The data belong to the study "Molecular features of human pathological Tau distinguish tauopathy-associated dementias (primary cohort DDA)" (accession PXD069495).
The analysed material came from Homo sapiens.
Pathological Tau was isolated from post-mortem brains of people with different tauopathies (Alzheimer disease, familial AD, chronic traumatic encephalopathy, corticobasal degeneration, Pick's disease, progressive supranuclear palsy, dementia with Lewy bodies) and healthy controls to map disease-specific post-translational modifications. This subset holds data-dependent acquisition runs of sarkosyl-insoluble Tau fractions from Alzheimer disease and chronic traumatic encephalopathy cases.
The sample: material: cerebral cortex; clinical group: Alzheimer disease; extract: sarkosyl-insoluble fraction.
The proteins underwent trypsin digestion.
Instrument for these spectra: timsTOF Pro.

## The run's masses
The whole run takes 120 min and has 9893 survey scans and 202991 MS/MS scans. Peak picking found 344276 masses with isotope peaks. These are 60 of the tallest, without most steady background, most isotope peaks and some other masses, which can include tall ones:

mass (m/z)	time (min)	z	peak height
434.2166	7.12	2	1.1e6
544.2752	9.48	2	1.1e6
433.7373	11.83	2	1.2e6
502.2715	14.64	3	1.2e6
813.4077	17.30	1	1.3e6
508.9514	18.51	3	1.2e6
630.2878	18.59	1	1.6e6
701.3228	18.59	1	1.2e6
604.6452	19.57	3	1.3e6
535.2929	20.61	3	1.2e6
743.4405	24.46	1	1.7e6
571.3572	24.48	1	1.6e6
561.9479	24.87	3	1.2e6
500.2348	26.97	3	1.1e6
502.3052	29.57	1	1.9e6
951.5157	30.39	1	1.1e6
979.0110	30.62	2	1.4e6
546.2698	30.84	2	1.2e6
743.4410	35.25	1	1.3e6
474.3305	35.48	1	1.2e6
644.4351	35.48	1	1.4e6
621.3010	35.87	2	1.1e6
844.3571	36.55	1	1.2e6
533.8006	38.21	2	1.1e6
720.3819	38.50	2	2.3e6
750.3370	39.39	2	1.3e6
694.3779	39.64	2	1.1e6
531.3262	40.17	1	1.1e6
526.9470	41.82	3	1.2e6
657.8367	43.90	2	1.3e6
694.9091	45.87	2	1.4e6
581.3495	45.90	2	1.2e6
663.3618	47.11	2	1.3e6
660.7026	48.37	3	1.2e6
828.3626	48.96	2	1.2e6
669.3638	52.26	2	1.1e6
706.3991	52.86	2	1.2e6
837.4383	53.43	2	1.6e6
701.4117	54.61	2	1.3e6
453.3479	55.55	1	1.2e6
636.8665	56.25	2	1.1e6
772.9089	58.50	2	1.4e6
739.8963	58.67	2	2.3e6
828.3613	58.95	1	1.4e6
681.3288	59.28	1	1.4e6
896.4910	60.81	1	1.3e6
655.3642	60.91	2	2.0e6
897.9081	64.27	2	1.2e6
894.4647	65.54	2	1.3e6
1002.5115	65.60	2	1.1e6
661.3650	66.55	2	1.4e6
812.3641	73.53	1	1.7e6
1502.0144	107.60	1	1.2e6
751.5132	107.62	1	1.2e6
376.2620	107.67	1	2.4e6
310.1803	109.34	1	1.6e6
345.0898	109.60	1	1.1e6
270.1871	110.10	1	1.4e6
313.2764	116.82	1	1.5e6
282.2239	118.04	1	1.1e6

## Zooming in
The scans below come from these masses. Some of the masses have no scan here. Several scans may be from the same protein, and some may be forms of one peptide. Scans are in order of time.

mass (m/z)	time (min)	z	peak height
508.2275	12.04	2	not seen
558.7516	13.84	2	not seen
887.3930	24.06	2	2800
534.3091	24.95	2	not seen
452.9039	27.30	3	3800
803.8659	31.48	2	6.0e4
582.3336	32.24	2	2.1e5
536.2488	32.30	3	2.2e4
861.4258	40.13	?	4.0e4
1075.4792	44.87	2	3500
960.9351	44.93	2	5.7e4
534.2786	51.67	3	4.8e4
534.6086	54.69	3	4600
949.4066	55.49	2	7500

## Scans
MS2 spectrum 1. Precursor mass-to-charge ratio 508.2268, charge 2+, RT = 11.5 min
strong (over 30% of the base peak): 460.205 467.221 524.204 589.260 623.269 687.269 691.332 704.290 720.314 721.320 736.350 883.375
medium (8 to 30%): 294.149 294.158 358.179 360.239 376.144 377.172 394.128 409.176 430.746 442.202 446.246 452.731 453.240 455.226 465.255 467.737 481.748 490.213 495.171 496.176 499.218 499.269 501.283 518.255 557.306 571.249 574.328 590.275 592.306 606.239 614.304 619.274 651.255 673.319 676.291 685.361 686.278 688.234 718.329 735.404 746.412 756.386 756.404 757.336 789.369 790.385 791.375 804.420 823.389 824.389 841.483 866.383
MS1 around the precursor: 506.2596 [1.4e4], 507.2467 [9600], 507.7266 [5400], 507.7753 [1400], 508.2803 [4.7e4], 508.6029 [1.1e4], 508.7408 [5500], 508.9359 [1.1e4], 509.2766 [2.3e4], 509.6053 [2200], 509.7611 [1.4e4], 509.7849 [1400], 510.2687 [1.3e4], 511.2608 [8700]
Assigned peaks:
mz,ion
687.269,y5
623.269,y5-CH4SO
524.204,y4
460.205,y4-CH4SO
704.290,b6-H2O
589.260,b5-H2O
736.350,y6-CH4SO
499.218,p-H2O²⁺
294.149,y2
409.176,y3
823.389,y7-CH4SO
394.128,internal YDD
Proposed peptides:
1. QSIYDDM[Oxidation]K (prob. 98%)
From: Excitatory amino acid transporter 2 (SLC1A2, P43004)

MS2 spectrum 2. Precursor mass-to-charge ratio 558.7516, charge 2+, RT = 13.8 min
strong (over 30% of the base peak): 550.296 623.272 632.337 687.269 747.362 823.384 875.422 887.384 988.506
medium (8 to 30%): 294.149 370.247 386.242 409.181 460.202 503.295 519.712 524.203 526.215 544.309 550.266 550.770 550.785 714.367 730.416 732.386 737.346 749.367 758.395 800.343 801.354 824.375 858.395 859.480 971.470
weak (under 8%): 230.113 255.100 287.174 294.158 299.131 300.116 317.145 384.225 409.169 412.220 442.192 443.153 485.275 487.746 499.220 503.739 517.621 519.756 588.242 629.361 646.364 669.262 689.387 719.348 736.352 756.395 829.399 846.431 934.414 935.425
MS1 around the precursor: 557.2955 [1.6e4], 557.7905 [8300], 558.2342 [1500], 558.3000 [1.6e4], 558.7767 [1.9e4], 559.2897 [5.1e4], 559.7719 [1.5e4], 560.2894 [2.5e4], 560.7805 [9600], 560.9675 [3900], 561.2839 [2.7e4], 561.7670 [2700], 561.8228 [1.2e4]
Against scan 1, this peptide measures about 101.05 Da heavier. The peaks in common include scan 1's y2, y3, y4 and y5.
Assigned peaks:
mz,ion
823.384,y7-CH4SO
887.384,y7
687.269,y5
623.272,y5-CH4SO
294.149,y2
524.203,y4
460.202,y4-CH4SO
800.343,y6
736.352,y6-CH4SO
499.220,y8-H2O²⁺
669.262,y5-H2O
317.145,b3
299.131,b3-H2O
412.220,b4-H2O
230.113,b2
300.116,b3-NH3
409.169,y3
Proposed peptides:
1. TQSIYDDM[Oxidation]K (prob. 99%)
From: Excitatory amino acid transporter 2 (SLC1A2, P43004)

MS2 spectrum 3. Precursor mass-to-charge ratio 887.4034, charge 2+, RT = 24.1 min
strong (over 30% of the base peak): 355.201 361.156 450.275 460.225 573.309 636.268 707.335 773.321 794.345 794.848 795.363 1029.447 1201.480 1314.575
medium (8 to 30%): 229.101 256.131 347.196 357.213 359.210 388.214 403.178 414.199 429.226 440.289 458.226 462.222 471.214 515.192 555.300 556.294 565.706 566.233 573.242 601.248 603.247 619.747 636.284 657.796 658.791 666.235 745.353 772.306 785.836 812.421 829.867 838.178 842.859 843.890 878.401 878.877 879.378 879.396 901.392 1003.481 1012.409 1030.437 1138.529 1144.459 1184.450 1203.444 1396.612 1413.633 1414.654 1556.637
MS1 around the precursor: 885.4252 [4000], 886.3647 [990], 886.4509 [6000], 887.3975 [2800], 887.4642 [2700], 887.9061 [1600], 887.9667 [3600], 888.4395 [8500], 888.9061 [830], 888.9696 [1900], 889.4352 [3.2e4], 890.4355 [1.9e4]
Assigned peaks:
mz,ion
794.848,y13²⁺ 13C
1201.480,y10
460.225,b4
361.156,b3
794.345,y13²⁺
1314.575,y11
1029.447,y8
773.321,y6
707.335,y12²⁺
573.309,b5
636.268,y5
657.796,y11²⁺
879.378,p-NH3²⁺ 13C
1138.529,b10
1144.459,y9
462.222,y4
1184.450,y10-NH3
843.890,y14²⁺
1413.633,y12
878.877,p-NH3²⁺
601.248,y10²⁺
347.196,y3
901.392,y7
555.300,b5-H2O
745.353,b7
414.199,internal LGDQ
1556.637,b13
878.401,p-H2O²⁺
1012.409,y8-NH3
785.836,y13-NH3²⁺
1396.612,y12-NH3
Proposed peptides:
1. SVC[Propionamide]VLGDQQHC[Propionamide]DEAK (prob. 99%)
From: Large ribosomal subunit protein uL1 (RPL10A, P62906)

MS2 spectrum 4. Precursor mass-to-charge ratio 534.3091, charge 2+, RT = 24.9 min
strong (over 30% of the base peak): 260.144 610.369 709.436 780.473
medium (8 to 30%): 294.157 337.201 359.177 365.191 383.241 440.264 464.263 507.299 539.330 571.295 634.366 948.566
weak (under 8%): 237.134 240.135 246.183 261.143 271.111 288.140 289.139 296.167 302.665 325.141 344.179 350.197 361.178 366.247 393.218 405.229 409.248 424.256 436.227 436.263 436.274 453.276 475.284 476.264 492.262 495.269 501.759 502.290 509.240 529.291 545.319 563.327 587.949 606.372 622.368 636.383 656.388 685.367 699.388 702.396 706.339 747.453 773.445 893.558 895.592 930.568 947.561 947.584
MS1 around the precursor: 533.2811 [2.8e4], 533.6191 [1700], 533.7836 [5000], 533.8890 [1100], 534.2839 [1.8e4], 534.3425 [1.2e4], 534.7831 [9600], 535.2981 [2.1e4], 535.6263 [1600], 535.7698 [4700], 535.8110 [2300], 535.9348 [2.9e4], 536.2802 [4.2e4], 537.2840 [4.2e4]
Assigned peaks:
mz,ion
780.473,y8
610.369,y6
260.144,a2
709.436,y7
359.177,b3
440.264,y4
539.330,y5
294.157,internal VGH
365.191,internal AVGH
383.241,y3
893.558,y9
288.140,b2
237.134,internal HV
246.183,y2
685.367,b7
Proposed peptides:
1. C[Propionamide]LAVAVGHVK (prob. 99%)
From: Large ribosomal subunit protein uL1 (RPL10A, P62906)

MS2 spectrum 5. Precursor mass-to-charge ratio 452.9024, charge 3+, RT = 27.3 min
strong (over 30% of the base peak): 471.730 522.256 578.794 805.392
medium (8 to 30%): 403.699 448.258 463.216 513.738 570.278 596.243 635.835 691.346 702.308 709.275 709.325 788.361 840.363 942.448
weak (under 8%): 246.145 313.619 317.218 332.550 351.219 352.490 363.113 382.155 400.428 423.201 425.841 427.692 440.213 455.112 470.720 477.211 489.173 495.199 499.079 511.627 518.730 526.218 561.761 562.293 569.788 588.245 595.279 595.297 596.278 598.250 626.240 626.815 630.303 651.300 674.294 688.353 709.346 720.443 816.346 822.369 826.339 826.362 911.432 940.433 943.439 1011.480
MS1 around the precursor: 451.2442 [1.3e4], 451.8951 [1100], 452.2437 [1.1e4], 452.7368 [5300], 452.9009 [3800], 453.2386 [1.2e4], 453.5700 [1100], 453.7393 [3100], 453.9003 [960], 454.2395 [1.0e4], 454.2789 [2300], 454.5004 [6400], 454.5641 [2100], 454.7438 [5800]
Assigned peaks:
mz,ion
578.794,y10²⁺
805.392,y7
471.730,y8²⁺
522.256,y9²⁺
942.448,y8
691.346,y6
448.258,y4
513.738,y9-NH3²⁺
570.278,b10²⁺
788.361,y7-NH3
463.216,y8-NH3²⁺
495.199,internal HNEN
317.218,y3
562.293,y5
489.173,internal NENM
569.788,y10-H2O²⁺
561.761,b10-NH3²⁺
626.815,y11-NH3²⁺
Proposed peptides:
1. SLLTHNENMVAK (prob. 99%)
From: Large ribosomal subunit protein uL1 (RPL10A, P62906)

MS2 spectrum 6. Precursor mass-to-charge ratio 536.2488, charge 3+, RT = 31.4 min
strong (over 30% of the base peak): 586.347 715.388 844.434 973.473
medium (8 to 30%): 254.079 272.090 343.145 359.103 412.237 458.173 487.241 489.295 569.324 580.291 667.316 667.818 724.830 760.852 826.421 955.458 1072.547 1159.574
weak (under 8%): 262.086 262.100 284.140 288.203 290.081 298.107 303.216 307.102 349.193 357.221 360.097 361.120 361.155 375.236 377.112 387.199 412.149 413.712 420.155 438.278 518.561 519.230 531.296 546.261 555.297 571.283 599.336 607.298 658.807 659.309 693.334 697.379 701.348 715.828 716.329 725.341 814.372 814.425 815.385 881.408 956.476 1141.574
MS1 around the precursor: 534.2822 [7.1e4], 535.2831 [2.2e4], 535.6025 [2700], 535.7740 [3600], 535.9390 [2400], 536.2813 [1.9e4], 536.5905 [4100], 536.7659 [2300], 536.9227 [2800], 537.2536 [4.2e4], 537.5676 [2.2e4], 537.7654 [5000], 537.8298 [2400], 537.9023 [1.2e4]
Assigned peaks:
mz,ion
586.347,y4
973.473,y7
844.434,y6
715.388,y5
1072.547,y8
1159.574,y9
489.295,y3
580.291,y9²⁺
487.241,y7²⁺
955.458,y7-H2O
667.818,y10²⁺ 13C
569.324,y4-NH3
667.316,y10²⁺
724.830,y11²⁺
826.421,y6-H2O
359.103,internal DC[Propionamide]S-H2O
343.145,internal C[Propionamide]SV-H2O
412.237,internal PWK
303.216,y2
716.329,y11-H2O²⁺ 13C
262.086,internal C[Propionamide]S
377.112,internal DC[Propionamide]S
659.309,y10-NH3²⁺ 13C
361.155,internal C[Propionamide]SV
658.807,y10-NH3²⁺
284.140,internal PW
715.828,y11-H2O²⁺
349.193,y5-H2O²⁺
571.283,y9-H2O²⁺
290.081,internal DC[Propionamide]
1141.574,y9-H2O
361.120,internal ADC[Propionamide]
697.379,y5-H2O
413.712,y6-H2O²⁺
Proposed peptides:
1. SADC[Propionamide]SVEEEPWKR (prob. 99%)
From: Excitatory amino acid transporter 2 (SLC1A2, P43004)

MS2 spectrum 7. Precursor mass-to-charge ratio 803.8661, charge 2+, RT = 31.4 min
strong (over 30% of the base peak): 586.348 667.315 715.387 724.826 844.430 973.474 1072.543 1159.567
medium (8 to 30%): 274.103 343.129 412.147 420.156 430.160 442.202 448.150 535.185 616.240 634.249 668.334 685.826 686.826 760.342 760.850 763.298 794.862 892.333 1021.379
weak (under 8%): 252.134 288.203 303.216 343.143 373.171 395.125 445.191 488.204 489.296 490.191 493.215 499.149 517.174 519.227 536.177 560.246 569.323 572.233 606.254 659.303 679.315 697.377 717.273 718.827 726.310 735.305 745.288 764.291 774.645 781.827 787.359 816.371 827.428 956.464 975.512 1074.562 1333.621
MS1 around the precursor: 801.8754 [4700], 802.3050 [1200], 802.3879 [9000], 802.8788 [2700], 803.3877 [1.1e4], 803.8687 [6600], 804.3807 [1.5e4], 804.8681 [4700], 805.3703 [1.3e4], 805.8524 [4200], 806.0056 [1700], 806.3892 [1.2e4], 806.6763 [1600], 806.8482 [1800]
The same neutral mass as scan 6, at another charge and at about the same time. Shared peaks include that scan's y4, y5, y6, y7, y8, y9, y10²⁺ and y11²⁺.
Assigned peaks:
mz,ion
973.474,y7
586.348,y4
724.826,y11²⁺
667.315,y10²⁺
1159.567,y9
1072.543,y8
844.430,y6
715.387,y5
794.862,p-H2O²⁺
420.156,a4
616.240,b6-H2O
535.185,b5
634.249,b6
760.850,y12²⁺ 13C
274.103,b3
448.150,b4
760.342,y12²⁺
1021.379,b9
892.333,b8
763.298,b7
517.174,b5-H2O
1333.621,y10
303.216,y2
606.254,a6
489.296,y3
445.191,internal SVEE
697.377,y5-H2O
956.464,y7-NH3
745.288,b7-H2O
569.323,y4-NH3
Proposed peptides:
1. SADC[Propionamide]SVEEEPWKR (prob. 99%)
From: Excitatory amino acid transporter 2 (SLC1A2, P43004)

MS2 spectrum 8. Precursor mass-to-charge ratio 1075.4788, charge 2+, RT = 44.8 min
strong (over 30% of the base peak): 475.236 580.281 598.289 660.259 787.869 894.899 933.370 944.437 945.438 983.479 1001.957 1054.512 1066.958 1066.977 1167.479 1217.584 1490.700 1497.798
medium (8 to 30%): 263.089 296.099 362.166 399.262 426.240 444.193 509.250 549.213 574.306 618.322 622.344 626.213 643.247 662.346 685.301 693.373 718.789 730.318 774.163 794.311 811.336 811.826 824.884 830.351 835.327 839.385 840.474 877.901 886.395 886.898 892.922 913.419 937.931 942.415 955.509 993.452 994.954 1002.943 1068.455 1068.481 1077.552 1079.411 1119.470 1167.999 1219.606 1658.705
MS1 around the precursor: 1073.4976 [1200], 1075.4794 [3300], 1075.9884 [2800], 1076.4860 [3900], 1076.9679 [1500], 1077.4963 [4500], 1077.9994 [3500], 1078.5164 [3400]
Assigned peaks:
mz,ion
660.259,b6
894.899,b16²⁺
1054.512,y10
1217.584,y11
983.479,y9
475.236,y4
1066.958,p-NH3²⁺
933.370,b8
1490.700,y13
1001.957,b18²⁺
944.437,b17²⁺
1167.479,b10
263.089,y2
886.898,b16-NH3²⁺ 13C
886.395,b16-NH3²⁺
1079.411,b9-NH3
574.306,y5
993.452,b18-NH3²⁺
1658.705,b15-NH3
399.262,internal SVIV
Proposed peptides:
1. ESNSNQC[Propionamide]VYAAHNSVIVDE (prob. 99%)
From: Excitatory amino acid transporter 2 (SLC1A2, P43004)

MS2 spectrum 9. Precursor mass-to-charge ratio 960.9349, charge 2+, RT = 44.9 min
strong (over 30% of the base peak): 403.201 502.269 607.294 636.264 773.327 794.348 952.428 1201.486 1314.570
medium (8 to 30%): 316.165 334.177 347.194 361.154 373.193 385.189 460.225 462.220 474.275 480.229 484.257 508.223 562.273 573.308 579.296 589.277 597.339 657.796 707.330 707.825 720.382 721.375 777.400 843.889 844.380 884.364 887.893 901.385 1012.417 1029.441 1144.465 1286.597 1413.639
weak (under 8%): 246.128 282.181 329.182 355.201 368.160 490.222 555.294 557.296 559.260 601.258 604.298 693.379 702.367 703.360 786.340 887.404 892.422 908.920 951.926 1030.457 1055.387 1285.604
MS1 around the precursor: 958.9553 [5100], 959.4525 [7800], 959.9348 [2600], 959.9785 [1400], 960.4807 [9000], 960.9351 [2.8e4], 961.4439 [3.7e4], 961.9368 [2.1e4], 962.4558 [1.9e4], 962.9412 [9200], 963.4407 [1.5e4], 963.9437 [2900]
Relative to scan 3, the neutral mass is about 147.06 Da heavier. Shared peaks include that scan's y10, y10²⁺, y11, y11²⁺, y12, y12²⁺, y13²⁺ and y14²⁺. Moved by the same mass: that scan's b3 to 508.223 (b4 here), b4 to 607.294 (b5 here), b5 to 720.382 (b6 here), b7 to 892.422 (b8 here), b10 to 1285.604 (b11 here).
Assigned peaks:
mz,ion
1201.486,y10
1314.570,y11
794.348,y13²⁺
636.264,y5
952.428,p-NH3²⁺
773.327,y6
607.294,b5
508.223,b4
843.889,y14²⁺
316.165,b3-H2O
887.893,b15²⁺
589.277,b5-H2O
1413.639,y12
1029.441,y8
720.382,b6
657.796,y11²⁺
347.194,y3
1144.465,y9
462.220,y4
901.385,y7
460.225,internal SVC[Propionamide]V
707.330,y12²⁺
1012.417,y8-NH3
579.296,a5
480.229,a4
373.193,internal VC[Propionamide]V
884.364,y7-NH3
777.400,b7
361.154,internal SVC[Propionamide]
334.177,b3
892.422,b8
702.367,b6-H2O
601.258,y10²⁺
329.182,y3-H2O
951.926,p-H2O²⁺
887.404,y15²⁺
1285.604,b11
490.222,b4-H2O
Proposed peptides:
1. FSVC[Propionamide]VLGDQQHC[Propionamide]DEAK (prob. 99%)
From: Large ribosomal subunit protein uL1 (RPL10A, P62906)

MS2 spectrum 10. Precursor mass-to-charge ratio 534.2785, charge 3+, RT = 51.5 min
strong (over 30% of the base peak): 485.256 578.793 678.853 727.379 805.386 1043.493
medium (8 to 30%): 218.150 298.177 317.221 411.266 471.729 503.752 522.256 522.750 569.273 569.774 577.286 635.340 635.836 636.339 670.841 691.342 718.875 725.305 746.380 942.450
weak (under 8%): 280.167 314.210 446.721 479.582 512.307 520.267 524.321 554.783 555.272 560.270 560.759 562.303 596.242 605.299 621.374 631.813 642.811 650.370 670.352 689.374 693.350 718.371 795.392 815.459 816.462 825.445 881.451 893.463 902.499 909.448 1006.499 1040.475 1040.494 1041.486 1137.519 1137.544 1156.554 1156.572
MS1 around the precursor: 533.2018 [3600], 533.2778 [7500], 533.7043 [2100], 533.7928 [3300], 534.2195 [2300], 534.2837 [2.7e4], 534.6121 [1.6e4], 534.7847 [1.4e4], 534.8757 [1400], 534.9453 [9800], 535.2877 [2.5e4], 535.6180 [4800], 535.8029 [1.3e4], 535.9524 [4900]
Against scan 5, the neutral mass is about 244.13 Da heavier. Recurring here: scan 5's y3, y5, y6, y7, y8, y8²⁺, y9²⁺ and y10²⁺.
Assigned peaks:
mz,ion
678.853,y12²⁺
485.256,y13³⁺
727.379,y13²⁺
1043.493,y9
805.386,y7
578.793,y10²⁺
942.450,y8
471.729,y8²⁺
636.339,y11²⁺ 13C2
635.836,y11²⁺ 13C
635.340,y11²⁺
522.256,y9²⁺
718.875,y13-NH3²⁺
691.342,y6
317.221,y3
577.286,b10²⁺
298.177,internal PSL
218.150,y2
562.303,y5
512.307,internal PSLLT
718.371,y13-H2O²⁺
314.210,internal SLL
893.463,b8-NH3
1156.572,y10
280.167,internal PSL-H2O
520.267,b9²⁺
642.811,b11²⁺
Proposed peptides:
1. FPSLLTHNENMVAK (prob. 99%)
From: Large ribosomal subunit protein uL1 (RPL10A, P62906)

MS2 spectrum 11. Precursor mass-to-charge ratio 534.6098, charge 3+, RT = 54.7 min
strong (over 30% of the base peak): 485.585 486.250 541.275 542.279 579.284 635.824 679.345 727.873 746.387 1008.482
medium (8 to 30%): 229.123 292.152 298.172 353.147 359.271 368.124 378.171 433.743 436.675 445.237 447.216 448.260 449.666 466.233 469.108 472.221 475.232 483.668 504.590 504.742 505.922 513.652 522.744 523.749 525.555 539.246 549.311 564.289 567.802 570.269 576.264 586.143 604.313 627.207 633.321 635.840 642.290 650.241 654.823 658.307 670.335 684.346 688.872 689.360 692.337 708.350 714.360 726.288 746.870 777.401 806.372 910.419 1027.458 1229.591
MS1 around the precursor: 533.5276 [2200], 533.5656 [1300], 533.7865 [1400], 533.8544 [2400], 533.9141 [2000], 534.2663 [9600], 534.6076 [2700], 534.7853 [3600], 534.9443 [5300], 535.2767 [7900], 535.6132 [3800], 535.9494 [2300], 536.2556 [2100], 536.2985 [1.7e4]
Against scan 10, this peptide measures about 0.99 Da heavier. Shifted by that mass, divided by the ion's charge: that scan's y6 to 692.337, y7 to 806.372, y8²⁺ to 472.221, y9²⁺ to 522.744, y10²⁺ to 579.284.
Assigned peaks:
mz,ion
485.585,y13³⁺
727.873,y13²⁺
679.345,y12²⁺
579.284,y10²⁺
635.824,y11²⁺
806.372,y7
472.221,y8²⁺
692.337,y6
522.744,y9²⁺
1027.458,y9-NH3
670.335,y12-H2O²⁺
448.260,y4
Proposed peptides:
1. FPSLLTHNEN[Deamidated]MVAK (prob. 90%)
2. FPSLLTHN[Deamidated]ENMVAK (prob. 10%)
From: Large ribosomal subunit protein uL1 (RPL10A, P62906)

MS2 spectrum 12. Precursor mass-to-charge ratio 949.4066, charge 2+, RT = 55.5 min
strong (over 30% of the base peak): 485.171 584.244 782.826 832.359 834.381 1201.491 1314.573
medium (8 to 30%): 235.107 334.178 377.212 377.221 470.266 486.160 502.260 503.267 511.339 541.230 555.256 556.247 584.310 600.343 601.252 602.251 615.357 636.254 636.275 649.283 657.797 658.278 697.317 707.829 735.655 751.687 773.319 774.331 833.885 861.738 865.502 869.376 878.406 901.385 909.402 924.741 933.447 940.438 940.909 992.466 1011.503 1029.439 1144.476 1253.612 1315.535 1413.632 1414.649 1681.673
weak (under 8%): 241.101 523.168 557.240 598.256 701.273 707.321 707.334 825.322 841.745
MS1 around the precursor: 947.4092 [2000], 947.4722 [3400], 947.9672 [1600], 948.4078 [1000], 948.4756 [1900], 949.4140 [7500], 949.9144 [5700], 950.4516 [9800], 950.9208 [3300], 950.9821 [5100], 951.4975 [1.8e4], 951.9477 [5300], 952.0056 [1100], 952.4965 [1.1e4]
Compared with scan 9, the neutral mass is about 23.06 Da lighter. The peaks in common include that scan's y8, y9, y10, y10²⁺, y11, y11²⁺, y12 and y12²⁺. Shifted by that mass, divided by the ion's charge: scan 9's b4 to 485.171, b5 to 584.244, b6 to 697.317, b8 to 869.376, y13²⁺ to 782.826.
Assigned peaks:
mz,ion
584.244,b5
485.171,b4
1314.573,y11
1201.491,y10
782.826,y13²⁺
832.359,y14²⁺
697.317,b6
1029.439,y8
657.797,y11²⁺
1144.476,y9
556.247,a5
901.385,y7
940.909,p-NH3²⁺
601.252,y10²⁺
869.376,b8
235.107,b2
636.275,y5
649.283,y11-NH3²⁺
334.178,b3
1413.632,y12
773.319,y6
707.321,y12²⁺
Proposed peptides:
1. FSVC[Trioxidation]VLGDQQHC[Propionamide]DEAK (prob. 90%)
From: Large ribosomal subunit protein uL1 (RPL10A, P62906)

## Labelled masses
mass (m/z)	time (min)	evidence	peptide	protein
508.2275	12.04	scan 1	QSIYDDM[Oxidation]K	SLC1A2
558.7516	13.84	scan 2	TQSIYDDM[Oxidation]K	SLC1A2
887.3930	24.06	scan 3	SVC[Propionamide]VLGDQQHC[Propionamide]DEAK	RPL10A
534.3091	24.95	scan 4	C[Propionamide]LAVAVGHVK	RPL10A
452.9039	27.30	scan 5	SLLTHNENMVAK	RPL10A
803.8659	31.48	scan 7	SADC[Propionamide]SVEEEPWKR	SLC1A2
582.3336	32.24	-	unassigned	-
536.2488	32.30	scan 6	SADC[Propionamide]SVEEEPWKR	SLC1A2
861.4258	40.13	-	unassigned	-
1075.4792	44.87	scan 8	ESNSNQC[Propionamide]VYAAHNSVIVDE	SLC1A2
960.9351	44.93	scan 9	FSVC[Propionamide]VLGDQQHC[Propionamide]DEAK	RPL10A
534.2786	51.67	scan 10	FPSLLTHNENMVAK	RPL10A
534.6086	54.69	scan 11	FPSLLTHNEN[Deamidated]MVAK (site uncertain)	RPL10A
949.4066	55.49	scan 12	FSVC[Trioxidation]VLGDQQHC[Propionamide]DEAK	RPL10A

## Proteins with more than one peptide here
- Scans 1, 2, 6, 7 and 8: 4 peptides of Excitatory amino acid transporter 2 (SLC1A2, P43004). These scans cover residues 519-527, 531-549 and 560-572 of its 574 residues.
- Scans 3, 4, 5, 9, 10, 11 and 12: 5 peptides of Large ribosomal subunit protein uL1 (RPL10A, P62906). These scans cover residues 63-78, 134-147 and 164-173 of its 217 residues.